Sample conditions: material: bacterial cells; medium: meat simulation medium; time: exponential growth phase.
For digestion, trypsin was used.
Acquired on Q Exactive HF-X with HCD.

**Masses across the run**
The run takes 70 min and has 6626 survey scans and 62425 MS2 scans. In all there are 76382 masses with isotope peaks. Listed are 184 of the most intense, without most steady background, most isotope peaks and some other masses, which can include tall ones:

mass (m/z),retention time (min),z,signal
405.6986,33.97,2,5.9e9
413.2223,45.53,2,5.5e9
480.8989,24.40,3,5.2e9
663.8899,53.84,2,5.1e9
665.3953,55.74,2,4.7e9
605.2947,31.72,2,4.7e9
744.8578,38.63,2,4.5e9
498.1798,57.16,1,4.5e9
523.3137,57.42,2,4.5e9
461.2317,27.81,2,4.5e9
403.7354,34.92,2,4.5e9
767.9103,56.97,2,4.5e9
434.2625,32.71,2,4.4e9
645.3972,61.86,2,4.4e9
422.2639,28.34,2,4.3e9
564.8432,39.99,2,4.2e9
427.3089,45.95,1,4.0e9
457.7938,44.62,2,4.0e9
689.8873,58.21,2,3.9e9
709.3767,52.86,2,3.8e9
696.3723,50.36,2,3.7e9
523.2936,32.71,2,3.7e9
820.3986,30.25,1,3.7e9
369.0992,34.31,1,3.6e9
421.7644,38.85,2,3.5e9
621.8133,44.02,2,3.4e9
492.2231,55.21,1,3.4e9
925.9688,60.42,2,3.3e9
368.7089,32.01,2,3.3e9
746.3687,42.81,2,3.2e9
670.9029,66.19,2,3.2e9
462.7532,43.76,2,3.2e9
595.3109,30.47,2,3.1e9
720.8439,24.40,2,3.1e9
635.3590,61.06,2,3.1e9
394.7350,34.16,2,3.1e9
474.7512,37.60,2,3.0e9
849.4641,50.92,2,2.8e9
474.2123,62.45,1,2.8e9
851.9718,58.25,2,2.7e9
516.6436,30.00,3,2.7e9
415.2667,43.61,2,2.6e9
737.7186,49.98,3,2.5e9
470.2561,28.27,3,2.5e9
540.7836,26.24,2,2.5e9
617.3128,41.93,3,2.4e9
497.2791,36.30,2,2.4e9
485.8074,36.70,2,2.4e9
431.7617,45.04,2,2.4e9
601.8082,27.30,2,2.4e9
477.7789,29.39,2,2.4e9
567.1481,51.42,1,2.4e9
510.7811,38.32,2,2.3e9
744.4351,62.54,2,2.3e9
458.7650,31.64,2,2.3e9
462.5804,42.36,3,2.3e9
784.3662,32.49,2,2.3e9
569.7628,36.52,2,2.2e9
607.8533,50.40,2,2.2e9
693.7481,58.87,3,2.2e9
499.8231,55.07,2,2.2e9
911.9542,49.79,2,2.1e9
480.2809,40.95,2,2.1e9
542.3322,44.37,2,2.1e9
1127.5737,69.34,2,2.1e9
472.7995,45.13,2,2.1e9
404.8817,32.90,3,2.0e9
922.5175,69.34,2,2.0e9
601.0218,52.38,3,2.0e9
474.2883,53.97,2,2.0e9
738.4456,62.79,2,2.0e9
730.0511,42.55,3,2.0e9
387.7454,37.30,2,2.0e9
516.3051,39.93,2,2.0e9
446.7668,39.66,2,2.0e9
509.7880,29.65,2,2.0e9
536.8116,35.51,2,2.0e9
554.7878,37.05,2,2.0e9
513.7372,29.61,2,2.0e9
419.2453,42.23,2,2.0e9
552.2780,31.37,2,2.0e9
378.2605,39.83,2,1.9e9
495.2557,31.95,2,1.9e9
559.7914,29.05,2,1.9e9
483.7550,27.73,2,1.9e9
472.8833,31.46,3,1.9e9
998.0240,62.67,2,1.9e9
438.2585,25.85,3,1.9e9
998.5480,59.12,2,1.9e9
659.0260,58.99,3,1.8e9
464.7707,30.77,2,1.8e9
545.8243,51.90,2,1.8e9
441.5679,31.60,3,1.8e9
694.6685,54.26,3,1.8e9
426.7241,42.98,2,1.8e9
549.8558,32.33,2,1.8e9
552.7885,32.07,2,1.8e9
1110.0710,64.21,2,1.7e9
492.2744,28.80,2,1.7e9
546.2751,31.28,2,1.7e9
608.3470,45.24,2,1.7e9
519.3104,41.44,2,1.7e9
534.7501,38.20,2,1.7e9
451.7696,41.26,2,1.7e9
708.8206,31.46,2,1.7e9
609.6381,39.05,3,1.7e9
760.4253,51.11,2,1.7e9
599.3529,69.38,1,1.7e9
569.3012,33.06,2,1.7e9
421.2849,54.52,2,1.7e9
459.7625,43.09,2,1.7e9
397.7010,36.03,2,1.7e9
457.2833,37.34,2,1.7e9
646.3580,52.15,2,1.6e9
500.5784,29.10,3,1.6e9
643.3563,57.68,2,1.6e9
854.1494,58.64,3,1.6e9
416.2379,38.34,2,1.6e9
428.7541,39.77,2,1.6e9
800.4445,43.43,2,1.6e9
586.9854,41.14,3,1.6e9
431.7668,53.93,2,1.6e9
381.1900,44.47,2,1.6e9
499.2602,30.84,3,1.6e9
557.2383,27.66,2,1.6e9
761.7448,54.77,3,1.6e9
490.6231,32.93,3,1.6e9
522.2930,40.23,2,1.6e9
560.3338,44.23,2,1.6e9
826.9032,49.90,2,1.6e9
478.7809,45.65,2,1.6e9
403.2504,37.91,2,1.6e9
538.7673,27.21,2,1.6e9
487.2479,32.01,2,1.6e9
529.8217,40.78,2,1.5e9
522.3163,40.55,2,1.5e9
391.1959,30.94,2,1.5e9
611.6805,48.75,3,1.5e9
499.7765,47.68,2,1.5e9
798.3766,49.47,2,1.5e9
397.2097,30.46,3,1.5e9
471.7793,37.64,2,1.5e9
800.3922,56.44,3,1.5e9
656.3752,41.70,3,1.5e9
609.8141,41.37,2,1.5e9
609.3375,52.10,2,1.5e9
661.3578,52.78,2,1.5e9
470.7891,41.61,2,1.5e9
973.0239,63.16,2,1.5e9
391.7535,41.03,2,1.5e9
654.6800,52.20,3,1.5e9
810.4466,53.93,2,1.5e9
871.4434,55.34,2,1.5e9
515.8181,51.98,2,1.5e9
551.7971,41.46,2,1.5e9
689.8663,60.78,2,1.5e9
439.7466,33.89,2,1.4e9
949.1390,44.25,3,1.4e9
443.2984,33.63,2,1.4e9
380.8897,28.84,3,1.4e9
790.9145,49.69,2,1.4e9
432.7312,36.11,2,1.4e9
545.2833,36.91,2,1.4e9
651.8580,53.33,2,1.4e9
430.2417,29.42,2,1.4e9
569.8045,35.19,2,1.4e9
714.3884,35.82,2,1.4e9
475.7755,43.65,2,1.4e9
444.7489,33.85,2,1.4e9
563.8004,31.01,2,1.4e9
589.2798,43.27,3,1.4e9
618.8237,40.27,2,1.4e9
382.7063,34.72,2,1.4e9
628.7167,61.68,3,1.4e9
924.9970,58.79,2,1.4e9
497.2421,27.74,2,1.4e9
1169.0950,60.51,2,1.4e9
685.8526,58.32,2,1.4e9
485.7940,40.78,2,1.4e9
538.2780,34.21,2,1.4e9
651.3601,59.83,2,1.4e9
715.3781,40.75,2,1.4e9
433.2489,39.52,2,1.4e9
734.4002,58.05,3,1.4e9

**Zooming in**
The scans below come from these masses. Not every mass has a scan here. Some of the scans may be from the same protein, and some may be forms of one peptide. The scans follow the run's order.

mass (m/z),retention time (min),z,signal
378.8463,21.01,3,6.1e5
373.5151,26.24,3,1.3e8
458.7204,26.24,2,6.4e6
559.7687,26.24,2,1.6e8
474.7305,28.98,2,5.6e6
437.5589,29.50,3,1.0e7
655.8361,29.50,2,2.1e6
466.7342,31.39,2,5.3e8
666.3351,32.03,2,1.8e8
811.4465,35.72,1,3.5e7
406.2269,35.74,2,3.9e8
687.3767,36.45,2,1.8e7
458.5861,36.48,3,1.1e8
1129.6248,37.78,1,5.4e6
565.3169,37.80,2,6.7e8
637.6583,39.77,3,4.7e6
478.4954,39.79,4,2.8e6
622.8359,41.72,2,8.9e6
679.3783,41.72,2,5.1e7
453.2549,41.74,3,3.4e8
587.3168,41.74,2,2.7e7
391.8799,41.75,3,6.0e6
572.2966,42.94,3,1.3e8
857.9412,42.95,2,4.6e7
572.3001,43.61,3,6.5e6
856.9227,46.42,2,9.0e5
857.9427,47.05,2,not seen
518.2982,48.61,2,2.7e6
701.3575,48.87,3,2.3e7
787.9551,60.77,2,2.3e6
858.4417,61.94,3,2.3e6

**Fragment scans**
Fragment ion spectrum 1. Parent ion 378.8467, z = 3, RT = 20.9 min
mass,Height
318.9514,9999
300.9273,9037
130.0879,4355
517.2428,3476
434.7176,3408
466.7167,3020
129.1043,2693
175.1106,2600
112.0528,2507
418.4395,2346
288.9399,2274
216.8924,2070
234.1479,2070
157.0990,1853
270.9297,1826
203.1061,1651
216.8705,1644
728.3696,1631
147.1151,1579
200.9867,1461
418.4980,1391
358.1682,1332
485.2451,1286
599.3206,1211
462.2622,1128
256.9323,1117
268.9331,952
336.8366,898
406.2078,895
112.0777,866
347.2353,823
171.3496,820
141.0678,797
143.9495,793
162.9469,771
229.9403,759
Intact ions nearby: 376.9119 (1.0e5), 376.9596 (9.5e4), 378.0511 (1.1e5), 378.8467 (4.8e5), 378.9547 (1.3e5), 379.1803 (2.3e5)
Top hit: TTGM(ox)EHDLSK
How sure: 99%
Fragment matches: 129.1043 = y1-H2O, 130.0879 = y1-NH3, 147.1151 = y1, 175.1106 = a2, 203.1061 = b2, 234.1479 = y2, 347.2353 = y3, 434.7176 = y8-CH4SO^2, 462.2622 = y4, 466.7167 = y8^2, 485.2451 = y9-CH4SO^2, 517.2428 = y9^2, 599.3206 = y5, 728.3696 = y6

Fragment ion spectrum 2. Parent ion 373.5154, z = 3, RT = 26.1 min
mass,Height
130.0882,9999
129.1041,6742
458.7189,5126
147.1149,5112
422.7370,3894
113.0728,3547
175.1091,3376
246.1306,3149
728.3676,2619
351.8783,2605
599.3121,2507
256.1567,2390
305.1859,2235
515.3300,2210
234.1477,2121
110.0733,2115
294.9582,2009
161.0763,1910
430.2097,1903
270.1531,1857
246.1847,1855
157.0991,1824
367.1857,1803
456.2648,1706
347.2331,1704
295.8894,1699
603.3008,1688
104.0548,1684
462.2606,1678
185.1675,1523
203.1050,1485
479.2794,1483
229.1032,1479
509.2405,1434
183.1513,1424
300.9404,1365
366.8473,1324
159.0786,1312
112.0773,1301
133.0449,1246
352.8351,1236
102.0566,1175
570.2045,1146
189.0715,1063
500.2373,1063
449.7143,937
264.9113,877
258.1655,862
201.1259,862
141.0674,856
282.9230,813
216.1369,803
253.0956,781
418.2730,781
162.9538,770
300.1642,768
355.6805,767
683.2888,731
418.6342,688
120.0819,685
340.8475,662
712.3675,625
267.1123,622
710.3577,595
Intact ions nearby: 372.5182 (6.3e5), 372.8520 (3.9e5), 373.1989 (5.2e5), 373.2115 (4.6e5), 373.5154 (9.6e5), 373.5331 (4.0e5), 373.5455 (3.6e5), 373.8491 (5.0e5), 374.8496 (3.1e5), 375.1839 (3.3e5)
Relative to scan 1, the neutral mass is about 15.99 Da lighter. The peaks in common include that scan's b2, y1, y2, y3, y4 and y6. Moved by the same mass, divided by the ion's charge: that scan's y8^2 to 458.7189, y9^2 to 509.2405.
Top hit: TTGMEHDLSK
How sure: 99%
Fragment matches: 102.0566 = imm. E, 104.0548 = imm. M, 110.0733 = imm. H, 129.1041 = y1-H2O, 130.0882 = y1-NH3, 141.0674 = int(TG-H2O), 147.1149 = y1, 159.0786 = int(TG), 161.0763 = int(GM-CO), 175.1091 = a2, 189.0715 = int(GM), 201.1259 = int(LS), 203.1050 = b2, 216.1369 = y2-H2O, 234.1477 = y2, 253.0956 = int(HD), 267.1123 = int(EH), 300.1642 = y5^2, 347.2331 = y3, 355.6805 = y6-H2O^2, 430.2097 = y7^2, 449.7143 = y8-H2O^2, 458.7189 = y8^2, 462.2606 = y4, 500.2373 = y9-H2O^2, 509.2405 = y9^2, 710.3577 = y6-H2O, 728.3676 = y6
Likely also present: LREGM(ox)PIGTK (3+), giving 305.1859 = y3, 418.2730 = y4, 456.2648 = b4, 603.3008 = b5

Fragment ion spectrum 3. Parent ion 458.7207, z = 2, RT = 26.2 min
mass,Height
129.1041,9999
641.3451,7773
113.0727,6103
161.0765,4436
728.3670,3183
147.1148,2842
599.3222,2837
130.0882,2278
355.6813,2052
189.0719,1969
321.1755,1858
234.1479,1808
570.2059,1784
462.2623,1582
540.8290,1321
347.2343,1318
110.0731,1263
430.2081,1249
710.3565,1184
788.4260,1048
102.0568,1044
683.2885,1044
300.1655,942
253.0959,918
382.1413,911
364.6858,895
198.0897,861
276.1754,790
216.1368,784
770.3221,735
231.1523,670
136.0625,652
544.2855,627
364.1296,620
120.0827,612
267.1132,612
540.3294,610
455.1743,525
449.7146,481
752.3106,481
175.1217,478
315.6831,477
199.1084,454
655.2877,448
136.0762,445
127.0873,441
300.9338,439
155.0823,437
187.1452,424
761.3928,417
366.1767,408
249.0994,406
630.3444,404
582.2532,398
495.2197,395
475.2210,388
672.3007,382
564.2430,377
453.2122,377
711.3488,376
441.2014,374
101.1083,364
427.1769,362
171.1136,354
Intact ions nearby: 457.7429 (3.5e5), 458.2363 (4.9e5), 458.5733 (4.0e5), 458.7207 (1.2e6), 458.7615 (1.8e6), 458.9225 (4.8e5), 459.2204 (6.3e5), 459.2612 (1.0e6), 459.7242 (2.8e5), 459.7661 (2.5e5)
Relative to scan 2, the neutral mass is about 202.10 Da lighter. The two peak together, so the shorter may have broken off the longer in the ion source. Recurring here: that scan's y1, y2, y3, y4, y5^2, y6 and y7^2.
Top hit: GMEHDLSK
How sure: 99%
Fragment matches: 101.1083 = imm. K, 102.0568 = imm. E, 110.0731 = imm. H, 129.1041 = y1-H2O, 130.0882 = y1-NH3, 147.1148 = y1, 161.0765 = a2, 189.0719 = b2, 216.1368 = y2-H2O, 234.1479 = y2, 249.0994 = int(EH-H2O), 253.0959 = int(HD), 267.1132 = int(EH), 300.1655 = y5^2, 347.2343 = y3, 355.6813 = y6-H2O^2, 364.1296 = int(EHD-H2O), 364.6858 = y6^2, 382.1413 = int(EHD), 430.2081 = y7^2, 449.7146 = p-H2O^2, 453.2122 = int(HDLS), 455.1743 = b4, 462.2623 = y4, 570.2059 = b5, 599.3222 = y5, 683.2885 = b6, 710.3565 = y6-H2O, 728.3670 = y6, 752.3106 = b7-H2O, 770.3221 = b7

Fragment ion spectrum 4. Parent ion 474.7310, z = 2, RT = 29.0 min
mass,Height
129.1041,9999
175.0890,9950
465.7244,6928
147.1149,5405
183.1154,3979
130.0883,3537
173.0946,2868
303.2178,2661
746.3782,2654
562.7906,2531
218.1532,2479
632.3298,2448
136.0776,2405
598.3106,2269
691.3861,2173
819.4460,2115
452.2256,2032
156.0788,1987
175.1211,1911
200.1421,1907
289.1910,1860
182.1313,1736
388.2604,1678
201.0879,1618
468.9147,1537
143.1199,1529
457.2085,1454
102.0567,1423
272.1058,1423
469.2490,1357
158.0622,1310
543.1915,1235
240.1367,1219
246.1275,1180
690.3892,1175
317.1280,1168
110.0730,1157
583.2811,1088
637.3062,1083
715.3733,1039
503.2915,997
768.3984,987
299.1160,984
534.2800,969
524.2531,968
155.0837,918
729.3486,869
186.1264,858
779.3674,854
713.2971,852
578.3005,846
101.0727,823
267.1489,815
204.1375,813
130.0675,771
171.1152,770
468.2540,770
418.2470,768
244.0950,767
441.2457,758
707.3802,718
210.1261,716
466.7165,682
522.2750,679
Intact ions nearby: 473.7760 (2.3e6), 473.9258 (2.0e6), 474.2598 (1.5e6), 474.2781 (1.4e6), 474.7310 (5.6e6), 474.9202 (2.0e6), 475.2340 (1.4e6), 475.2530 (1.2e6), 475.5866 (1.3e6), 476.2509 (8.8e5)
Top hit: W(ox)NEDVAAK
How sure: 90%
Fragment matches: 102.0567 = imm. E, 129.1041 = y1-H2O, 130.0883 = y1-NH3, 147.1149 = y1, 175.0890 = a1, 200.1421 = y2-H2O, 218.1532 = y2, 289.1910 = y3, 299.1160 = b2-H2O, 317.1280 = b2, 388.2604 = y4, 465.7244 = p-H2O^2, 503.2915 = y5, 543.1915 = b4-H2O, 632.3298 = y6, 713.2971 = b6-H2O, 729.3486 = y7-NH3, 746.3782 = y7

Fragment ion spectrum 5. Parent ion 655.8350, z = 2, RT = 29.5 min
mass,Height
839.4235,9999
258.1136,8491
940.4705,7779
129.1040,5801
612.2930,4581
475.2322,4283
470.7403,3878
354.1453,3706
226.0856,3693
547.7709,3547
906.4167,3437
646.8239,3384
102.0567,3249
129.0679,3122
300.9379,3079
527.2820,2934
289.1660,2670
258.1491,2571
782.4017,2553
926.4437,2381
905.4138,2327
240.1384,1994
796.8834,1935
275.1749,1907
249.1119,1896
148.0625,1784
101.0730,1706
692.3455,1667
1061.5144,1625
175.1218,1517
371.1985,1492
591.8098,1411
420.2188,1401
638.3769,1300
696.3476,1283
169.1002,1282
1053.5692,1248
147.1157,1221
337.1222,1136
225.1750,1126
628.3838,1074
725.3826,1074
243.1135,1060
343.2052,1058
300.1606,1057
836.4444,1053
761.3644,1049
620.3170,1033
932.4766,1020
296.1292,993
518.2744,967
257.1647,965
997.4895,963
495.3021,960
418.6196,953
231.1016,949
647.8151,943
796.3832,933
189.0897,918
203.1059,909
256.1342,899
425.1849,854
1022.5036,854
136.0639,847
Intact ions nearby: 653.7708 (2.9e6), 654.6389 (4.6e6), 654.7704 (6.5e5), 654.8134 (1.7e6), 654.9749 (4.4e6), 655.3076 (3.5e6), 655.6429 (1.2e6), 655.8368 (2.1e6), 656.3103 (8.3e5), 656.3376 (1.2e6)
Top hit: AGELTGGLHGENR
How sure: 99%
Fragment matches: 101.0730 = a2, 102.0567 = imm. E, 129.0679 = b2, 175.1218 = y1, 258.1136 = b3, 289.1660 = y2, 300.1606 = int(GEL), 343.2052 = a4, 371.1985 = b4, 420.2188 = y8^2, 470.7403 = y9^2, 475.2322 = y4, 518.2744 = y10-H2O^2, 527.2820 = y10^2, 591.8098 = y11^2, 612.2930 = y5, 620.3170 = y12^2, 646.8239 = p-H2O^2, 725.3826 = y6, 782.4017 = y7, 836.4444 = b9, 839.4235 = y8, 940.4705 = y9, 1022.5036 = b11

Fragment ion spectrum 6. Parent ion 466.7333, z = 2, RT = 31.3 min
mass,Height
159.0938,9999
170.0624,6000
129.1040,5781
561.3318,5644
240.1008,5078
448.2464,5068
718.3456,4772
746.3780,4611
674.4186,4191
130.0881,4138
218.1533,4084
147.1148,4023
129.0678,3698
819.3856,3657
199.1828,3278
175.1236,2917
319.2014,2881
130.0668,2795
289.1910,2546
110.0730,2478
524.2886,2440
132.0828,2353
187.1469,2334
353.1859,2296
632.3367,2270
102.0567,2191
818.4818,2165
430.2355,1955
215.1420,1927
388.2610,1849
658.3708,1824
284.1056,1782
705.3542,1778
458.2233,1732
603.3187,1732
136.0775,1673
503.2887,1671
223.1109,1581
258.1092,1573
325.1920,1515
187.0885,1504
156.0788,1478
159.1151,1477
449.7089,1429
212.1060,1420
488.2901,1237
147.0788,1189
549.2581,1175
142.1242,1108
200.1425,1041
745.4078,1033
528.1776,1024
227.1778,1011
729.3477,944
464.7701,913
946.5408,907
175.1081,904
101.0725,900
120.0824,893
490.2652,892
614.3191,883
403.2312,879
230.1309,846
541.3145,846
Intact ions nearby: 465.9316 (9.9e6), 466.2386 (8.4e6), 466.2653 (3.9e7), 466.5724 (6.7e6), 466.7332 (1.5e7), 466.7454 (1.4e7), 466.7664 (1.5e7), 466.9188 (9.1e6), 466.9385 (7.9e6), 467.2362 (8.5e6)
Against scan 4, the neutral mass is about 16.00 Da lighter. The peaks in common include that scan's y1, y2, y3, y4, y5, y6 and y7.
Top hit: WNEDVAAK
How sure: 99%
Fragment matches: 102.0567 = imm. E, 129.1040 = y1-H2O, 130.0881 = y1-NH3, 147.1148 = y1, 159.0938 = imm. W, 200.1425 = y2-H2O, 218.1533 = y2, 284.1056 = b2-NH3, 289.1910 = y3, 388.2610 = y4, 458.2233 = p-NH3^2, 503.2887 = y5, 528.1776 = b4-NH3, 614.3191 = y6-H2O, 632.3367 = y6, 729.3477 = y7-NH3, 746.3780 = y7

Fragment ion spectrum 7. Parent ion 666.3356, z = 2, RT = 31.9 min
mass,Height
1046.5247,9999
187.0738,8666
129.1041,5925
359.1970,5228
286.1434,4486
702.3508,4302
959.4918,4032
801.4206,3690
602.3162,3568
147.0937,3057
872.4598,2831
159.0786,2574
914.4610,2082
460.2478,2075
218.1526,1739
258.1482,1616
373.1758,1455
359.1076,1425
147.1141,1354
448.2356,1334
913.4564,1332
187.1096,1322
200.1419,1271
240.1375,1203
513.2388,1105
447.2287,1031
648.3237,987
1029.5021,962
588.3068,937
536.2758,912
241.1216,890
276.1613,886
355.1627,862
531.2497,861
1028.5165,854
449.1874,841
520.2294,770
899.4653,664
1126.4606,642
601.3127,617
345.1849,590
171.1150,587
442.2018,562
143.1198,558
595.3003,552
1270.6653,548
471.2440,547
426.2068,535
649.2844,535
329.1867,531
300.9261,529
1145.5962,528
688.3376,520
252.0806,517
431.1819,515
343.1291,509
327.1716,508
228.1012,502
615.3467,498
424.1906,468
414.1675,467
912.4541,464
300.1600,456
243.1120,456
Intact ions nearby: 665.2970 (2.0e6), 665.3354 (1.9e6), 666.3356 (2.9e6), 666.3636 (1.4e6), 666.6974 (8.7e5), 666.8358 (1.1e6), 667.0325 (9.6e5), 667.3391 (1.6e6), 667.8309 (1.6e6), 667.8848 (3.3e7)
Top hit: DAVSSAVNQTPDK
How sure: 99%
Fragment matches: 129.1041 = y1-H2O, 143.1198 = int(AV-CO), 147.1141 = y1, 159.0786 = a2, 171.1150 = int(AV), 187.0738 = b2, 187.1096 = int(VS), 243.1120 = int(NQ), 258.1482 = a3, 286.1434 = b3, 327.1716 = int(QTP), 355.1627 = b4-H2O, 359.1970 = y3, 373.1758 = b4, 442.2018 = b5-H2O, 460.2478 = y4, 471.2440 = y9-H2O^2, 513.2388 = b6-H2O, 531.2497 = b6, 588.3068 = y5, 702.3508 = y6, 801.4206 = y7, 872.4598 = y8, 959.4918 = y9, 1028.5165 = y10-H2O, 1029.5021 = y10-NH3, 1046.5247 = y10, 1145.5962 = y11

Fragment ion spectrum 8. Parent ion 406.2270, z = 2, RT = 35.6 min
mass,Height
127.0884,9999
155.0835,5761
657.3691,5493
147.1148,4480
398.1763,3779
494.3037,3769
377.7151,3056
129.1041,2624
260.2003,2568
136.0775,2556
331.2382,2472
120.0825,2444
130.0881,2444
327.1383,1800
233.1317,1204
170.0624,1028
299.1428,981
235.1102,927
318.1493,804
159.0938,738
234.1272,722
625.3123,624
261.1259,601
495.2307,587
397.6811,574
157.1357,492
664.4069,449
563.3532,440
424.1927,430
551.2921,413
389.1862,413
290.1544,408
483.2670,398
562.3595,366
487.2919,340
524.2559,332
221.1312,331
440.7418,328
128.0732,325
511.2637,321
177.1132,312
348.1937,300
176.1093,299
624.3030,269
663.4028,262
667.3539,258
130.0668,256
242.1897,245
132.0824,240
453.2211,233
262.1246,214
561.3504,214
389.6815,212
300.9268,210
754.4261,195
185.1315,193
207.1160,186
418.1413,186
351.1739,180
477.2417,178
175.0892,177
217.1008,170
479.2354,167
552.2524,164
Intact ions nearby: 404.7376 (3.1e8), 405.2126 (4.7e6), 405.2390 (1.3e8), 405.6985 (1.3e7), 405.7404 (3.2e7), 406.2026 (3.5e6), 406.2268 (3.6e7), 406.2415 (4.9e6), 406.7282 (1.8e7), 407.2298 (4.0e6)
Top hit: GPYYAIK
How sure: 99%
Fragment matches: 127.0884 = a2, 129.1041 = y1-H2O, 130.0881 = y1-NH3, 136.0775 = imm. Y, 147.1148 = y1, 155.0835 = b2, 157.1357 = int(AI-CO), 185.1315 = int(AI), 207.1160 = int(YA-CO), 233.1317 = int(PY-CO), 235.1102 = int(YA), 242.1897 = y2-H2O, 260.2003 = y2, 261.1259 = int(PY), 290.1544 = a3, 299.1428 = int(YY-CO), 318.1493 = b3, 327.1383 = int(YY), 331.2382 = y3, 348.1937 = int(YAI), 377.7151 = y6^2, 398.1763 = int(YYA), 424.1927 = int(PYY), 494.3037 = y4, 495.2307 = int(PYYA), 511.2637 = int(YYAI), 524.2559 = a5, 552.2524 = b5, 657.3691 = y5, 754.4261 = y6

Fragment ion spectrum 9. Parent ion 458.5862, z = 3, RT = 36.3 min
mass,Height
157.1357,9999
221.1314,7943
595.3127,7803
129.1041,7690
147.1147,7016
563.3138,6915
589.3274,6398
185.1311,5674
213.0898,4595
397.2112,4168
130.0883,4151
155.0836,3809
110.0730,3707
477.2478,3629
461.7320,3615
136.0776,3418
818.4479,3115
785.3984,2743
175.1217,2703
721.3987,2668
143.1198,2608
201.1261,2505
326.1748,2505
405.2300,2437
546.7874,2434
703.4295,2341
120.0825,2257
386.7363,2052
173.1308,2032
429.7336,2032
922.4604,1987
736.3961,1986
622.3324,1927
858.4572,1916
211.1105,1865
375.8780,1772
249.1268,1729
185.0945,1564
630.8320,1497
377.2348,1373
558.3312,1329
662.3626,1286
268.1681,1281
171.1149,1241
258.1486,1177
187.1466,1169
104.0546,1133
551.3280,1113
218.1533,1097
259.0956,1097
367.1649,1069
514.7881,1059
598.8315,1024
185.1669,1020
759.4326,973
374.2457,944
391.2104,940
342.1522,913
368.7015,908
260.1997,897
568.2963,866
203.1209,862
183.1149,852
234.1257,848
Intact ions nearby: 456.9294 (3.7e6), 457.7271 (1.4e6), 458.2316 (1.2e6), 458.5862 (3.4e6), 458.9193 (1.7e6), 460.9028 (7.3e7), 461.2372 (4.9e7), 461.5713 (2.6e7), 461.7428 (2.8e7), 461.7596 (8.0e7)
Top hit: IAPGIHYTM(ox)GGIK
How sure: 99%
Fragment matches: 104.0546 = imm. M, 110.0730 = imm. H, 129.1041 = y1-H2O, 130.0883 = y1-NH3, 136.0776 = imm. Y, 147.1147 = y1, 157.1357 = a2, 185.1311 = b2, 260.1997 = y2, 268.1681 = int(PGI), 374.2457 = y4, 397.2112 = y11^3, 405.2300 = int(PGIH), 429.7336 = y8-CH4SO^2, 461.7320 = y8^2, 514.7881 = y10-CH4SO^2, 546.7874 = y10^2, 558.3312 = y6-CH4SO, 563.3138 = y11-CH4SO^2, 568.2963 = int(PGIHY), 595.3127 = y11^2, 598.8315 = y12-CH4SO^2, 622.3324 = y6, 630.8320 = y12^2, 721.3987 = y7-CH4SO, 785.3984 = y7, 858.4572 = y8-CH4SO, 922.4604 = y8

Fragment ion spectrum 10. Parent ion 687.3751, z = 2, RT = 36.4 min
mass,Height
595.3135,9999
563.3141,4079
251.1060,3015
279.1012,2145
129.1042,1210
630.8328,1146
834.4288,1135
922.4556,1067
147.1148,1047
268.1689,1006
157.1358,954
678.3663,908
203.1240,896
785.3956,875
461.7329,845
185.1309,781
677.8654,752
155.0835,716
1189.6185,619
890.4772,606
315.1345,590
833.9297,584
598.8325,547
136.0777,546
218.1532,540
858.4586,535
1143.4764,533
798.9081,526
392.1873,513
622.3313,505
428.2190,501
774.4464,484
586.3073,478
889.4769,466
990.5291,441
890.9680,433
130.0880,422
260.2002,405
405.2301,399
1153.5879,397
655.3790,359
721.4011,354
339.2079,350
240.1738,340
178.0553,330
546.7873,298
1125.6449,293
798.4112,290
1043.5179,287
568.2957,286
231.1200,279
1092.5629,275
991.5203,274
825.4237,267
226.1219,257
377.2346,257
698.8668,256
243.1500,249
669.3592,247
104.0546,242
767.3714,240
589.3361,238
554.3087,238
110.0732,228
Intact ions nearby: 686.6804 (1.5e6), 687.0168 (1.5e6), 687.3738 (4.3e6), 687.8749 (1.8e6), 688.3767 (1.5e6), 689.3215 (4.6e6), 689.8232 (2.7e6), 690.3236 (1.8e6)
The same neutral mass as scan 9, at another charge and at about the same time. The peaks in common include that scan's y2, y6, y7, y8, y8^2, y10^2, y11^2 and y12^2.
Top hit: IAPGIHYTM(ox)GGIK
How sure: 99%
Fragment matches: 104.0546 = imm. M, 110.0732 = imm. H, 129.1042 = y1-H2O, 130.0880 = y1-NH3, 136.0777 = imm. Y, 147.1148 = y1, 155.0835 = int(PG), 157.1358 = a2, 185.1309 = b2, 226.1219 = int(APG), 260.2002 = y2, 268.1689 = int(PGI), 339.2079 = b4, 405.2301 = int(PGIH), 461.7329 = y8^2, 546.7873 = y10^2, 563.3141 = y11-CH4SO^2, 568.2957 = int(PGIHY), 586.3073 = y11-H2O^2, 595.3135 = y11^2, 598.8325 = y12-CH4SO^2, 622.3313 = y6, 630.8328 = y12^2, 655.3790 = p-CH4SO^2, 678.3663 = p-H2O^2, 721.4011 = y7-CH4SO, 785.3956 = y7, 858.4586 = y8-CH4SO, 922.4556 = y8, 1092.5629 = y10, 1189.6185 = y11

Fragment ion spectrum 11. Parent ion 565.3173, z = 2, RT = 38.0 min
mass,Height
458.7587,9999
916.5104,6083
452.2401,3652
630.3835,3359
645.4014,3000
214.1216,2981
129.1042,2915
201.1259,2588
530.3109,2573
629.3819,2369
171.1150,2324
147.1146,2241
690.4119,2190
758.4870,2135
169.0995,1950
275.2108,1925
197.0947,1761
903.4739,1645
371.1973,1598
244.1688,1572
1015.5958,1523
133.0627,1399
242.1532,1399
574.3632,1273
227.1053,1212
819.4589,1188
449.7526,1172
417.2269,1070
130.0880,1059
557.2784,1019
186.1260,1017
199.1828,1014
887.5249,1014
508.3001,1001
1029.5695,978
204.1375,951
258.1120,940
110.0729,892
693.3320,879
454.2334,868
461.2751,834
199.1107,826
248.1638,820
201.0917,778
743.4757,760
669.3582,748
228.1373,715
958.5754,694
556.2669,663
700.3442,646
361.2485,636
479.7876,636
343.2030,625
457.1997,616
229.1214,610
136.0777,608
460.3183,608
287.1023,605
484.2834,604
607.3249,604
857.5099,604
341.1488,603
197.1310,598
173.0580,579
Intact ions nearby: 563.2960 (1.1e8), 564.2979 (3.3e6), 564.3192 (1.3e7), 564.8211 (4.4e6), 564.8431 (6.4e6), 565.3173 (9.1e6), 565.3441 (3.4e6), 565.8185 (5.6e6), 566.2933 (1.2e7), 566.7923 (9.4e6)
Top hit: VNPETEVLTK
How sure: 99%
Fragment matches: 129.1042 = y1-H2O, 130.0880 = y1-NH3, 147.1146 = y1, 186.1260 = a2, 197.0947 = b2-NH3, 214.1216 = b2, 248.1638 = y2, 341.1488 = int(NPE), 361.2485 = y3, 449.7526 = y8-H2O^2, 457.1997 = int(PETE), 458.7587 = y8^2, 460.3183 = y4, 556.2669 = int(PETEV), 669.3582 = int(PETEVL), 690.4119 = y6, 819.4589 = y7, 916.5104 = y8
Likely also present: LGAELALADKK (2+), giving 171.1150 = b2, 242.1532 = b3, 275.2108 = y2, 371.1973 = b4, 461.2751 = y4, 484.2834 = b5, 574.3632 = y5, 645.4014 = y6, 758.4870 = y7, 887.5249 = y8, 958.5754 = y9, 1015.5958 = y10

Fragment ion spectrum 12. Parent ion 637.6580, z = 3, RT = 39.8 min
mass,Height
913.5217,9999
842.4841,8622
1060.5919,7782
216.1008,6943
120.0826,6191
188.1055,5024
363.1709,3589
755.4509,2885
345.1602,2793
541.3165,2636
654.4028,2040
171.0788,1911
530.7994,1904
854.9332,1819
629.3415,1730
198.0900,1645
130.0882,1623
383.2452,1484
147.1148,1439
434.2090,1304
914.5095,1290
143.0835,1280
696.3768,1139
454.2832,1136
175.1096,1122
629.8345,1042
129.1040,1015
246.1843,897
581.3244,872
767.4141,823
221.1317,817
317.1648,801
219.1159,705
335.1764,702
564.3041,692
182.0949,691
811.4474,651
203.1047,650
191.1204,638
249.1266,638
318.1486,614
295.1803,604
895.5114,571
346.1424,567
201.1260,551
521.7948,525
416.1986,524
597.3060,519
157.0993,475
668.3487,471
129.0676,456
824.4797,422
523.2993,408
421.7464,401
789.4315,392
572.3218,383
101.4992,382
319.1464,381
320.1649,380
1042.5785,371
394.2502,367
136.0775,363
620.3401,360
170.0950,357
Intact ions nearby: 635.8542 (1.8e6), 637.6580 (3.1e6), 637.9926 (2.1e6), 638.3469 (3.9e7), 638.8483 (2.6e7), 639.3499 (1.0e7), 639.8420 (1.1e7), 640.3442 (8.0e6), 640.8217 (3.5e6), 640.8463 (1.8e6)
Relative to scan 2, the neutral mass is about 792.43 Da heavier. Shared peaks include that scan's b2 and y1. Shifted by that mass, divided by the ion's charge: scan 2's y5^2 to 696.3768 (y12^2 here), y8^2 to 854.9332 (y15^2 here).
Top hit: TTGMEHDLSKGPYYAIK
How sure: 90%
Fragment matches: 129.1040 = y1-H2O, 130.0882 = y1-NH3, 136.0775 = imm. Y, 147.1148 = y1, 175.1096 = a2, 203.1047 = b2, 696.3768 = y12^2, 811.4474 = y7, 854.9332 = y15^2

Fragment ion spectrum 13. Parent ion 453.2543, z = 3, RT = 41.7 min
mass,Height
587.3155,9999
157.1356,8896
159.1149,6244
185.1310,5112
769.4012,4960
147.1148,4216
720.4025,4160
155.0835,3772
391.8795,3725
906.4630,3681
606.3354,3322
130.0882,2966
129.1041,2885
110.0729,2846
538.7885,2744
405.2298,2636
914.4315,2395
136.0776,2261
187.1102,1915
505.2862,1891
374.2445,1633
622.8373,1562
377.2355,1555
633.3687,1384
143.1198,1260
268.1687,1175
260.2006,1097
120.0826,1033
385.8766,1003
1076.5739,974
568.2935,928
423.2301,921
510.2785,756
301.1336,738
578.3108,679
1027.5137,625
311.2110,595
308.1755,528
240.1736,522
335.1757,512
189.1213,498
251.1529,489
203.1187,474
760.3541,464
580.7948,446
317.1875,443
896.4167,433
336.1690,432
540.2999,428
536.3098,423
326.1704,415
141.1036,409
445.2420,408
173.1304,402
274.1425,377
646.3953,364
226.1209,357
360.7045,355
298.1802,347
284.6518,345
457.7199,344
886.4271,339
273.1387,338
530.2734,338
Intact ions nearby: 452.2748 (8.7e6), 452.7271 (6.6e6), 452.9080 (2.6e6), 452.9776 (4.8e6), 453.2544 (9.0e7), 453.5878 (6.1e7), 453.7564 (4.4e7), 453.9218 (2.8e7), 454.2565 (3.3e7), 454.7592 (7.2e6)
Compared with scan 10, this peptide measures about 15.99 Da lighter. The peaks in common include scan 10's b2, y1 and y2. Moved by the same mass, divided by the ion's charge: that scan's y6 to 606.3354, y7 to 769.4012, y8 to 906.4630, y10 to 1076.5739, y10^2 to 538.7885.
Top hit: IAPGIHYTMGGIK
How sure: 99%
Fragment matches: 110.0729 = imm. H, 129.1041 = y1-H2O, 130.0882 = y1-NH3, 136.0776 = imm. Y, 147.1148 = y1, 155.0835 = int(PG), 157.1356 = a2, 159.1149 = y3^2, 185.1310 = b2, 226.1209 = int(APG), 251.1529 = int(IH), 260.2006 = y2, 268.1687 = int(PGI), 273.1387 = int(HY-CO), 301.1336 = int(HY), 308.1755 = int(GIH), 374.2445 = y4, 391.8795 = y11^3, 405.2298 = int(PGIH), 505.2862 = y5, 510.2785 = y9^2, 530.2734 = y10-NH3^2, 538.7885 = y10^2, 568.2935 = int(PGIHY), 578.3108 = y11-H2O^2, 587.3155 = y11^2, 606.3354 = y6, 622.8373 = y12^2, 769.4012 = y7, 906.4630 = y8, 1076.5739 = y10
Likely also present: SVSPLFEK (2+), giving 187.1102 = b2, 274.1425 = b3, 423.2301 = y3, 633.3687 = y5, 720.4025 = y6

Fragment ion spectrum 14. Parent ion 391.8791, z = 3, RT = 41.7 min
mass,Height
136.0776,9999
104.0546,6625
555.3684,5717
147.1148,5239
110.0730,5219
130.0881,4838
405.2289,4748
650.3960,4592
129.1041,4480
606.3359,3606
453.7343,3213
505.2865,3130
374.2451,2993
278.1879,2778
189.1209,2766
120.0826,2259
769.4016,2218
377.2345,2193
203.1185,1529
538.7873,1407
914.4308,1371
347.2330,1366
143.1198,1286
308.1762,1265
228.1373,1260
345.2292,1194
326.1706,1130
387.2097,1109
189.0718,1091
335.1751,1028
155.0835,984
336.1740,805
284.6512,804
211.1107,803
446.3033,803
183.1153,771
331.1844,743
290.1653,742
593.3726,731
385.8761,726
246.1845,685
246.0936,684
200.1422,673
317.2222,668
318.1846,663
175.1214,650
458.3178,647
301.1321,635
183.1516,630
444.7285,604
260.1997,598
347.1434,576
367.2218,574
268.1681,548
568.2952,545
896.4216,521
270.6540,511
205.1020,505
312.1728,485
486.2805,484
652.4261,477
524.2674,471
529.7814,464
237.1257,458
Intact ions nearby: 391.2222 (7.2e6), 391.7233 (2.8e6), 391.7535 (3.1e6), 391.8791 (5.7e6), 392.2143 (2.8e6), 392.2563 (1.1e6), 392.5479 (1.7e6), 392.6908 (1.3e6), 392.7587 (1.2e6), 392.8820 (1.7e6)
Against scan 13, this peptide measures about 184.13 Da lighter. The two peak together, so the shorter may have broken off the longer in the ion source. The peaks in common include scan 13's y1, y2, y4, y5, y6, y7 and y10^2.
Top hit: PGIHYTMGGIK
How sure: 99%
Fragment matches: 104.0546 = imm. M, 110.0730 = imm. H, 129.1041 = y1-H2O, 130.0881 = y1-NH3, 136.0776 = imm. Y, 147.1148 = y1, 155.0835 = b2, 189.0718 = int(MG), 203.1185 = b4^2, 228.1373 = int(GGI), 246.0936 = int(MGG), 260.1997 = y2, 268.1681 = b3, 284.6512 = b5^2, 301.1321 = int(HY), 308.1762 = int(GIH), 317.2222 = y3, 326.1706 = b6-H2O^2, 335.1751 = b6^2, 347.1434 = int(TMGG), 374.2451 = y4, 377.2345 = a4, 385.8761 = p-H2O^3, 405.2289 = b4, 444.7285 = y8-H2O^2, 453.7343 = y8^2, 505.2865 = y5, 529.7814 = y10-H2O^2, 538.7873 = y10^2, 568.2952 = b5, 606.3359 = y6, 769.4016 = y7, 896.4216 = b9-H2O, 914.4308 = b9

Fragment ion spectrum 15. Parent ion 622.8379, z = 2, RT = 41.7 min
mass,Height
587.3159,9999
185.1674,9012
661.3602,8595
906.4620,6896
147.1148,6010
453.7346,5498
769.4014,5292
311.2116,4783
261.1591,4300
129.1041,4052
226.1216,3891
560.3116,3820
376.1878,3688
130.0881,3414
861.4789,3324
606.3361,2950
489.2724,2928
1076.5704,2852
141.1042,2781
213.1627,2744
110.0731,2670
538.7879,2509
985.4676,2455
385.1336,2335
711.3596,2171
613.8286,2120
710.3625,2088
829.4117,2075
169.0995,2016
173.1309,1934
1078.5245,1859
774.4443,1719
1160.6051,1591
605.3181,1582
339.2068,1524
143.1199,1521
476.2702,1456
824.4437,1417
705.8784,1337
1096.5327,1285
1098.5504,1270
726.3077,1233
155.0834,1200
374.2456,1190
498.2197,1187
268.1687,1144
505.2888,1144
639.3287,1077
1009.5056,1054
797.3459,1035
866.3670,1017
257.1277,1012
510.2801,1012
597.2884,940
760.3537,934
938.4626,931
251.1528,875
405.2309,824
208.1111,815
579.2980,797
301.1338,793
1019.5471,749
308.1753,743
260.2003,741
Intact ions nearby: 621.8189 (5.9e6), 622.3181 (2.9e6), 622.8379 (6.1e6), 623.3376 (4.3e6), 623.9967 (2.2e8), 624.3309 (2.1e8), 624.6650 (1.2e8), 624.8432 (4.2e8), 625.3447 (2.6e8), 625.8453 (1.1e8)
Relative to scan 14, the neutral mass is about 71.05 Da heavier. The two peak together, so the shorter may have broken off the longer in the ion source. The peaks in common include that scan's y1, y2, y4, y5, y6, y7, y8^2 and y10^2. Shifted by that mass: scan 14's b3 to 339.2068 (b4 here), b4 to 476.2702 (b5 here), b5 to 639.3287 (b6 here), b9 to 985.4676 (b10 here).
Top hit: APGIHYTMGGIK
How sure: 99%
Fragment matches: 110.0731 = imm. H, 129.1041 = y1-H2O, 130.0881 = y1-NH3, 141.1042 = a2, 147.1148 = y1, 155.0834 = int(PG), 169.0995 = b2, 208.1111 = b3-H2O, 226.1216 = b3, 251.1528 = int(IH), 260.2003 = y2, 268.1687 = int(PGI), 301.1338 = int(HY), 308.1753 = int(GIH), 311.2116 = a4, 339.2068 = b4, 374.2456 = y4, 405.2309 = int(PGIH), 453.7346 = y8^2, 476.2702 = b5, 505.2888 = y5, 510.2801 = y9^2, 538.7879 = y10^2, 587.3159 = y11^2, 606.3361 = y6, 613.8286 = p-H2O^2, 639.3287 = b6, 769.4014 = y7, 906.4620 = y8, 985.4676 = b10, 1019.5471 = y9, 1076.5704 = y10, 1098.5504 = b11

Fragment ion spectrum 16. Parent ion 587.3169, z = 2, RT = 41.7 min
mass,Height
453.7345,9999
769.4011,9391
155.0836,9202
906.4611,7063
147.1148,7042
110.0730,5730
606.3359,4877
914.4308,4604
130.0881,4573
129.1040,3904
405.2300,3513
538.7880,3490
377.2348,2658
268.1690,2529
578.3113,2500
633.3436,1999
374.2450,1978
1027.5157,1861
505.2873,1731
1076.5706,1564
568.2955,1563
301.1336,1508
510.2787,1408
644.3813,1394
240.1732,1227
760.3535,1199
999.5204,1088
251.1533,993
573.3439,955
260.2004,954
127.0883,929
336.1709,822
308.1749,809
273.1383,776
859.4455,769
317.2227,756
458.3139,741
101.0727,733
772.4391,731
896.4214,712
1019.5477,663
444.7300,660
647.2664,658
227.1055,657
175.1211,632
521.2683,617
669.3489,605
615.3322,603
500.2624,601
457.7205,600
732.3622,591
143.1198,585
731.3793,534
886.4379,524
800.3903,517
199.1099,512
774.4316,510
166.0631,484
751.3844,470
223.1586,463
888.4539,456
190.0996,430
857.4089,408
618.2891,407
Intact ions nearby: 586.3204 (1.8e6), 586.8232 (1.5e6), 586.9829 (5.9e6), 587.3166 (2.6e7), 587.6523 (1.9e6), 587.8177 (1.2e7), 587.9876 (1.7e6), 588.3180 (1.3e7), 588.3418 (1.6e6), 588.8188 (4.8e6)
Same neutral mass as scan 14, at another charge and at about the same time. Recurring here: scan 14's y2, y3, y4, y5, y6, y7, y8^2 and y10^2.
Top hit: PGIHYTMGGIK
How sure: 99%
Fragment matches: 110.0730 = imm. H, 127.0883 = a2, 129.1040 = y1-H2O, 130.0881 = y1-NH3, 147.1148 = y1, 155.0836 = b2, 223.1586 = int(IH-CO), 240.1732 = a3, 251.1533 = int(IH), 260.2004 = y2, 268.1690 = b3, 273.1383 = int(HY-CO), 301.1336 = int(HY), 308.1749 = int(GIH), 317.2227 = y3, 374.2450 = y4, 377.2348 = a4, 405.2300 = b4, 444.7300 = y8-H2O^2, 453.7345 = y8^2, 457.7205 = b9^2, 505.2873 = y5, 510.2787 = y9^2, 538.7880 = y10^2, 568.2955 = b5, 578.3113 = p-H2O^2, 606.3359 = y6, 669.3489 = b6, 751.3844 = y7-H2O, 769.4011 = y7, 800.3903 = b7, 857.4089 = b8, 886.4379 = a9, 888.4539 = y8-H2O, 896.4214 = b9-H2O, 906.4611 = y8, 914.4308 = b9, 999.5204 = a10, 1019.5477 = y9, 1027.5157 = b10, 1076.5706 = y10

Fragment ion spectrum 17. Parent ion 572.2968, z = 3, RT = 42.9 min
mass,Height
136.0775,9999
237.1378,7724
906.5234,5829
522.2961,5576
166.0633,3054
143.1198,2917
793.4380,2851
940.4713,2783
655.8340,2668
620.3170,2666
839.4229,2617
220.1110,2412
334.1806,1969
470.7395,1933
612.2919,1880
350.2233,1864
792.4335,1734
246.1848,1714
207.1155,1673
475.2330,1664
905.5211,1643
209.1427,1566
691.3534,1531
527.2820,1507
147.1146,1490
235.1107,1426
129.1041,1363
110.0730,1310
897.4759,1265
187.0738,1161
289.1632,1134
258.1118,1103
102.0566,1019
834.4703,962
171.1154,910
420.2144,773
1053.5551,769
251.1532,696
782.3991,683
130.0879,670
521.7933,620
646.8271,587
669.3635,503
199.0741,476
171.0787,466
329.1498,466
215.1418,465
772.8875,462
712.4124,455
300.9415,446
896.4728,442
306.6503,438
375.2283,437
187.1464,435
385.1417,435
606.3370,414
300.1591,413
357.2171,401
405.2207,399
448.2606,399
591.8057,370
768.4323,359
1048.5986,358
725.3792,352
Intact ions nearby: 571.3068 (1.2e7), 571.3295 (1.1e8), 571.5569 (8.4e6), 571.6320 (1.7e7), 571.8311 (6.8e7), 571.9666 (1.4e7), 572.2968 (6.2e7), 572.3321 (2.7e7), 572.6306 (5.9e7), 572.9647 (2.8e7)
Compared with scan 5, this peptide measures about 404.21 Da heavier. The peaks in common include scan 5's y7, y8, y8^2, y9, y9^2, y10^2, y11^2 and y12^2.
Top hit: GLYAAGELTGGLHGENR
How sure: 99%
Fragment matches: 102.0566 = imm. E, 110.0730 = imm. H, 136.0775 = imm. Y, 143.1198 = a2, 171.1154 = b2, 187.0738 = int(GE), 187.1464 = int(LT-CO), 207.1155 = int(YA-CO), 215.1418 = int(LT), 235.1107 = int(YA), 251.1532 = int(LH), 258.1118 = int(AGE), 289.1632 = y2, 300.1591 = int(GEL), 306.6503 = y5^2, 329.1498 = int(AAGE), 334.1806 = b3, 405.2207 = b4, 420.2144 = y8^2, 470.7395 = y9^2, 475.2330 = y4, 527.2820 = y10^2, 591.8057 = y11^2, 612.2919 = y5, 620.3170 = y12^2, 646.8271 = y13-H2O^2, 655.8340 = y13^2, 691.3534 = y14^2, 725.3792 = y6, 772.8875 = y15^2, 782.3991 = y7, 839.4229 = y8, 940.4713 = y9, 1053.5551 = y10

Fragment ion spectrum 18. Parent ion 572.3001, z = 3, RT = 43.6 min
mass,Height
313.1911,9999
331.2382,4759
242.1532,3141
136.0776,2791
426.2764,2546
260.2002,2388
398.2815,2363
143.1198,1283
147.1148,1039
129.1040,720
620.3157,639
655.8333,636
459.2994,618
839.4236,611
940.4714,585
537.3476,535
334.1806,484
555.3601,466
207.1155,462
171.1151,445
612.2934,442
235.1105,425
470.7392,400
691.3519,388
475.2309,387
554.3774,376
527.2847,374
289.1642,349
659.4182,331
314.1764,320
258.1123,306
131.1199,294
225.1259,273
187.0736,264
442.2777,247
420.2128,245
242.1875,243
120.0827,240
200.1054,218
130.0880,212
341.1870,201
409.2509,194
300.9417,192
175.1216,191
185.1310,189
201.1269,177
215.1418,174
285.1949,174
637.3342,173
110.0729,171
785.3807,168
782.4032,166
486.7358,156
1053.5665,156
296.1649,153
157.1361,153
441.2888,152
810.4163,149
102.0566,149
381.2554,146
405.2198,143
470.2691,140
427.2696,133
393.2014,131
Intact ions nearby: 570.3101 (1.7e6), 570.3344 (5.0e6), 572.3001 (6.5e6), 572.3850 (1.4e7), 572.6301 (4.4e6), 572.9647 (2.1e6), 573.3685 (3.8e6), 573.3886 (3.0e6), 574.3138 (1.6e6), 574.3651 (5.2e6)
The same precursor as scan 17. Recurring here: that scan's y8^2, y9, y9^2, y10, y10^2, y12^2, y13^2 and y14^2.
Top hit: GLYAAGELTGGLHGENR
How sure: 90%
Fragment matches: 102.0566 = imm. E, 110.0729 = imm. H, 136.0776 = imm. Y, 143.1198 = a2, 171.1151 = b2, 175.1216 = y1, 200.1054 = int(AAG), 258.1123 = int(AGE), 289.1642 = y2, 334.1806 = b3, 405.2198 = b4, 420.2128 = y8^2, 470.7392 = y9^2, 475.2309 = y4, 527.2847 = y10^2, 612.2934 = y5, 620.3157 = y12^2, 655.8333 = y13^2, 691.3519 = y14^2, 782.4032 = y7, 839.4236 = y8, 940.4714 = y9, 1053.5665 = y10

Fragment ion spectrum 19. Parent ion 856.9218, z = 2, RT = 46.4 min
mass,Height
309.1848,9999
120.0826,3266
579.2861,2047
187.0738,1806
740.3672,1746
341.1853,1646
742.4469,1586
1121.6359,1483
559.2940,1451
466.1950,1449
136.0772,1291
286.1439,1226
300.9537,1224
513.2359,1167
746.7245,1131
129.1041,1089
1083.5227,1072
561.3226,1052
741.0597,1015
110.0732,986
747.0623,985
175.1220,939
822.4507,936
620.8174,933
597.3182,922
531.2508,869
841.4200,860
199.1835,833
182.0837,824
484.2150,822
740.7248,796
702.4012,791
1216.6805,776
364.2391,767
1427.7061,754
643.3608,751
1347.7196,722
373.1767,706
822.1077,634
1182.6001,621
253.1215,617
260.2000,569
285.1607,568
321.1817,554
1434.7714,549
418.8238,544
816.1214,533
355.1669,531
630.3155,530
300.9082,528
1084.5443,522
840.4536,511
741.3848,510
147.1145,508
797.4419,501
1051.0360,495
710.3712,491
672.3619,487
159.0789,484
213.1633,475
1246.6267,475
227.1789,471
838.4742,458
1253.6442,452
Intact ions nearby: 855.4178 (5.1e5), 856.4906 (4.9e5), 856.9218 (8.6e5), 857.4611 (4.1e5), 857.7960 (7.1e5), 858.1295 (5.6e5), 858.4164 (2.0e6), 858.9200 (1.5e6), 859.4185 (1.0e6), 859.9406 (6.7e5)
Relative to scan 7, the neutral mass is about 381.17 Da heavier. Shared peaks include that scan's b2, b3, b4 and b6. Moved by the same mass: that scan's y3 to 740.3672 (y6 here), y4 to 841.4200 (y7 here), y6 to 1083.5227 (y9 here), y7 to 1182.6001 (y10 here), y8 to 1253.6442 (y11 here).
Top hit: DAVSSAVNQTPDKFAY
How sure: 99%
Fragment matches: 120.0826 = imm. F, 136.0772 = imm. Y, 159.0789 = a2, 182.0837 = y1, 187.0738 = b2, 253.1215 = y2, 285.1607 = int(AVN), 286.1439 = b3, 341.1853 = int(PDK), 355.1669 = b4-H2O, 373.1767 = b4, 513.2359 = b6-H2O, 531.2508 = b6, 559.2940 = int(PDKFA), 630.3155 = b7, 740.3672 = y6, 841.4200 = y7, 1083.5227 = y9, 1182.6001 = y10, 1253.6442 = y11, 1427.7061 = y13

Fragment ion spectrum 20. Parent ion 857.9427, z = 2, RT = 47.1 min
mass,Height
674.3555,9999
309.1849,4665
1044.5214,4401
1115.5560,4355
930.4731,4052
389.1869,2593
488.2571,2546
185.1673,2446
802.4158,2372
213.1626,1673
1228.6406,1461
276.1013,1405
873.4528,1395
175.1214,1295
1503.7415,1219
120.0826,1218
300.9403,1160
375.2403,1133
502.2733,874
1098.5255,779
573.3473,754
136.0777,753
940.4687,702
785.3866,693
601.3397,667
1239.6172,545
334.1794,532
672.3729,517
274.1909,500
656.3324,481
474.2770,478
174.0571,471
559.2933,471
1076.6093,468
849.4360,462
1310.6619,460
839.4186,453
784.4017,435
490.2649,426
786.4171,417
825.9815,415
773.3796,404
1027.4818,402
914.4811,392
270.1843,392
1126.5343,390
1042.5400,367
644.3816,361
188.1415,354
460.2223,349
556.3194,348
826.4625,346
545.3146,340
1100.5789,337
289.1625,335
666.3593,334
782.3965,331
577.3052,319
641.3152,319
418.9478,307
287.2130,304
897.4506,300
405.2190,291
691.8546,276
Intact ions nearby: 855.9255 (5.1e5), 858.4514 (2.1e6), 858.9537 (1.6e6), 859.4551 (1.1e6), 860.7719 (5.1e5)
The same neutral mass as scan 17, at another charge, but 4 min later. Recurring here: that scan's b3, b4, y2, y7, y8 and y9.
Top hit: GLYAAGELTGGLHGENR
How sure: 90%
Fragment matches: 136.0777 = imm. Y, 175.1214 = y1, 289.1625 = y2, 334.1794 = b3, 405.2190 = b4, 782.3965 = y7, 839.4186 = y8, 940.4687 = y9, 1239.6172 = y12, 1310.6619 = y13

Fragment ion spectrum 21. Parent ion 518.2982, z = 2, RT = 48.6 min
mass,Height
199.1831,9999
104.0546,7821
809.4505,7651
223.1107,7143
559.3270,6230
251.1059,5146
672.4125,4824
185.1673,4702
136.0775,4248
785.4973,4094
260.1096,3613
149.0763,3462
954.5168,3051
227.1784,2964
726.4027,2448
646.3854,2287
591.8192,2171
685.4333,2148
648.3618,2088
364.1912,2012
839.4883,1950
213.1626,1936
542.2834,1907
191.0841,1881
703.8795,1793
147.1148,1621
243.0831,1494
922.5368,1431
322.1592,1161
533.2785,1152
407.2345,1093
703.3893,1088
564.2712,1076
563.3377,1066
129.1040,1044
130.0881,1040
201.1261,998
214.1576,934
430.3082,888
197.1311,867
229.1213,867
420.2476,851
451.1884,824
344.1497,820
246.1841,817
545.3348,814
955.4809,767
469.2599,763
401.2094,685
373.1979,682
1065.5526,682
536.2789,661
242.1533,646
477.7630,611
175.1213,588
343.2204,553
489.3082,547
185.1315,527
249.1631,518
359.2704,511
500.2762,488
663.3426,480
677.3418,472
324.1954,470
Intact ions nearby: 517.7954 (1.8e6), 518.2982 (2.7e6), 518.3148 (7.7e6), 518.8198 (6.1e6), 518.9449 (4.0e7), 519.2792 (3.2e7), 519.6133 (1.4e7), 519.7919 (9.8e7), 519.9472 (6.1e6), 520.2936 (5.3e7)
Top hit: SYLIGEVVR
How sure: 90%
Fragment matches: 136.0775 = imm. Y, 175.1213 = y1, 223.1107 = a2, 251.1059 = b2, 364.1912 = b3, 559.3270 = y5, 663.3426 = b6, 672.4125 = y6, 785.4973 = y7
Likely also present: LLYTDALVK (2+), giving 147.1148 = y1, 227.1784 = b2, 246.1841 = y2, 359.2704 = y3, 430.3082 = y4, 545.3348 = y5, 646.3854 = y6, 809.4505 = y7, 922.5368 = y8

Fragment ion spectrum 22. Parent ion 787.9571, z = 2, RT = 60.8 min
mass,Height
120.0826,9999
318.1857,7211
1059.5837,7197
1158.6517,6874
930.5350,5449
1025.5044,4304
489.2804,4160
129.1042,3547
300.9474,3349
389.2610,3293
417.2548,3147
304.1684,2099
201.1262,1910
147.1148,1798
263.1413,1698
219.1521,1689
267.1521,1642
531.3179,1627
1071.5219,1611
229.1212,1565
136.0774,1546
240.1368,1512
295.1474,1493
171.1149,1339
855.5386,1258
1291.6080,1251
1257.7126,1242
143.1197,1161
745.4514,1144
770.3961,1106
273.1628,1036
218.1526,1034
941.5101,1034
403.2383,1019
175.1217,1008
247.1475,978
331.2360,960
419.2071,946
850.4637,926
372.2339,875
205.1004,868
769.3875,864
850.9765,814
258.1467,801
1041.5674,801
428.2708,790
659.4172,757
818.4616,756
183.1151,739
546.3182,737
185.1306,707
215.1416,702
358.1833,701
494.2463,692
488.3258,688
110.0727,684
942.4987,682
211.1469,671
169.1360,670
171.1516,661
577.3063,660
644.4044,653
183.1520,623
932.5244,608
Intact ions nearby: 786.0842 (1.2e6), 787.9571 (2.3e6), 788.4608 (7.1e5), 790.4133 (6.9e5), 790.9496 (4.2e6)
Top hit: LGFVVEGQTLAELAK
How sure: 99%
Fragment matches: 120.0826 = imm. F, 129.1042 = y1-H2O, 143.1197 = a2, 147.1148 = y1, 171.1149 = b2, 185.1306 = int(LA), 201.1262 = y2-NH3, 205.1004 = int(GF), 215.1416 = int(TL), 218.1526 = y2, 219.1521 = int(FV-CO), 229.1212 = int(VE), 247.1475 = int(FV), 304.1684 = int(GFV), 318.1857 = b3, 331.2360 = y3, 389.2610 = a4, 403.2383 = int(GFVV), 417.2548 = b4, 531.3179 = y5, 644.4044 = y6, 745.4514 = y7, 930.5350 = y9, 1041.5674 = y10-H2O, 1059.5837 = y10, 1158.6517 = y11, 1257.7126 = y12

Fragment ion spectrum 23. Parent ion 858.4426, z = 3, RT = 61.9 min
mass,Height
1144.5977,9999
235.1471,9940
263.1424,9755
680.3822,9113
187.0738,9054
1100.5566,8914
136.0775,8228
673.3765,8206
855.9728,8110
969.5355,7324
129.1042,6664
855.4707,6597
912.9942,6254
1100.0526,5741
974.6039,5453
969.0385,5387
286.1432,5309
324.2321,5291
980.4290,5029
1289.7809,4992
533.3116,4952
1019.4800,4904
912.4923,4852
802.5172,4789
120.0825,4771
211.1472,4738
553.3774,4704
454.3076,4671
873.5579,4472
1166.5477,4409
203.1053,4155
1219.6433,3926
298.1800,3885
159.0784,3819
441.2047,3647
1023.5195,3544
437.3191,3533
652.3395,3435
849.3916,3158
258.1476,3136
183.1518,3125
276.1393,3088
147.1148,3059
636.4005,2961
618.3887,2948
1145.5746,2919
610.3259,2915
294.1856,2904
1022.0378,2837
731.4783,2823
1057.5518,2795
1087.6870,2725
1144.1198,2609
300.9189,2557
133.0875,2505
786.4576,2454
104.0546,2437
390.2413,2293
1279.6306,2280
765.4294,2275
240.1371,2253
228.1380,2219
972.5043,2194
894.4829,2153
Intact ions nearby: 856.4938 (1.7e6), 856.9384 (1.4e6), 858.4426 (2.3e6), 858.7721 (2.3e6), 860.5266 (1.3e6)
Against scan 7, this peptide measures about 1241.65 Da heavier. The peaks in common include that scan's b2, b3 and y1.
Top hit: DAVSSAVN(deam)QTPDKFAYLIFDSGVK
How sure: 70%
Next best: DAVSSAVNQ(deam)TPDKFAYLIFDSGVK, probability 10%
Fragment matches (best match): 120.0825 = imm. F, 129.1042 = y1-H2O, 136.0775 = imm. Y, 147.1148 = y1, 159.0784 = a2, 187.0738 = b2, 258.1476 = a3, 286.1432 = b3, 390.2413 = y4, 652.3395 = y6, 765.4294 = y7, 972.5043 = y17^2, 1022.0378 = y18^2, 1057.5518 = y19^2, 1144.5977 = y21^2

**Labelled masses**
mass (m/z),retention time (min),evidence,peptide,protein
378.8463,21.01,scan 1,TTGM(ox)EHDLSK,Flavocytochrome c (A0AAW9K2B2)
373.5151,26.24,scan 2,TTGMEHDLSK,Flavocytochrome c (A0AAW9K2B2)
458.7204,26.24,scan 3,GMEHDLSK,Flavocytochrome c (A0AAW9K2B2)
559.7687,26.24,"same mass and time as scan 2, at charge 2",TTGMEHDLSK,Flavocytochrome c (A0AAW9K2B2)
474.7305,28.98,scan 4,W(ox)NEDVAAK,Flavocytochrome c (A0AAW9K2B2)
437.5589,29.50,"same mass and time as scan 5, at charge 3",AGELTGGLHGENR,Flavocytochrome c (A0AAW9K2B2)
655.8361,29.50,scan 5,AGELTGGLHGENR,Flavocytochrome c (A0AAW9K2B2)
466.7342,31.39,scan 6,WNEDVAAK,Flavocytochrome c (A0AAW9K2B2)
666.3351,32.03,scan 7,DAVSSAVNQTPDK,Flavocytochrome c (A0AAW9K2B2)
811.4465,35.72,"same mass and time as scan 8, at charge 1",GPYYAIK,Flavocytochrome c (A0AAW9K2B2)
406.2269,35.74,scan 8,GPYYAIK,Flavocytochrome c (A0AAW9K2B2)
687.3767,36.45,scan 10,IAPGIHYTM(ox)GGIK,Flavocytochrome c (A0AAW9K2B2)
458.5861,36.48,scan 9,IAPGIHYTM(ox)GGIK,Flavocytochrome c (A0AAW9K2B2)
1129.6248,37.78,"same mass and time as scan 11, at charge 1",VNPETEVLTK,Flavocytochrome c (A0AAW9K2B2)
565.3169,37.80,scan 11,VNPETEVLTK,Flavocytochrome c (A0AAW9K2B2)
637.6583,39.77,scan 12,TTGMEHDLSKGPYYAIK,Flavocytochrome c (A0AAW9K2B2)
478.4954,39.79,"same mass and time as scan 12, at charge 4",TTGMEHDLSKGPYYAIK,Flavocytochrome c (A0AAW9K2B2)
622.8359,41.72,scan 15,APGIHYTMGGIK,Flavocytochrome c (A0AAW9K2B2)
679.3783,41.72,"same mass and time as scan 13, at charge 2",IAPGIHYTMGGIK,Flavocytochrome c (A0AAW9K2B2)
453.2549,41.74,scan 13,IAPGIHYTMGGIK,Flavocytochrome c (A0AAW9K2B2)
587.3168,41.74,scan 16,PGIHYTMGGIK,Flavocytochrome c (A0AAW9K2B2)
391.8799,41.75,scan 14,PGIHYTMGGIK,Flavocytochrome c (A0AAW9K2B2)
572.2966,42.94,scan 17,GLYAAGELTGGLHGENR,Flavocytochrome c (A0AAW9K2B2)
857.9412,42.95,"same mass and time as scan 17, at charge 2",GLYAAGELTGGLHGENR,Flavocytochrome c (A0AAW9K2B2)
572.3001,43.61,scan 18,GLYAAGELTGGLHGENR,Flavocytochrome c (A0AAW9K2B2)
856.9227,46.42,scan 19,DAVSSAVNQTPDKFAY,Flavocytochrome c (A0AAW9K2B2)
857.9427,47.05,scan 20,GLYAAGELTGGLHGENR,Flavocytochrome c (A0AAW9K2B2)
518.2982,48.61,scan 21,SYLIGEVVR,Flavocytochrome c (A0AAW9K2B2)
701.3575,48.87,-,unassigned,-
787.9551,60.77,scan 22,LGFVVEGQTLAELAK,Flavocytochrome c (A0AAW9K2B2)
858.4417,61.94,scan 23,DAVSSAVN(deam)QTPDKFAYLIFDSGVK (uncertain),"Flavocytochrome c (A0AAW9K2B2), if the peptide is right"

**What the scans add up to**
- Scans 1, 2, 3, 4, 5, 6, 7, 8, 9, 10, 11, 12, 13, 14, 15, 16, 17, 18, 19, 20, 21 and 22: 15 peptides of Flavocytochrome c (RAK27_07835, A0AAW9K2B2). These scans cover residues 310-318, 340-355, 375-389, 405-412, 420-459 and 466-482 of its 510 residues. Scan 23 may belong here too.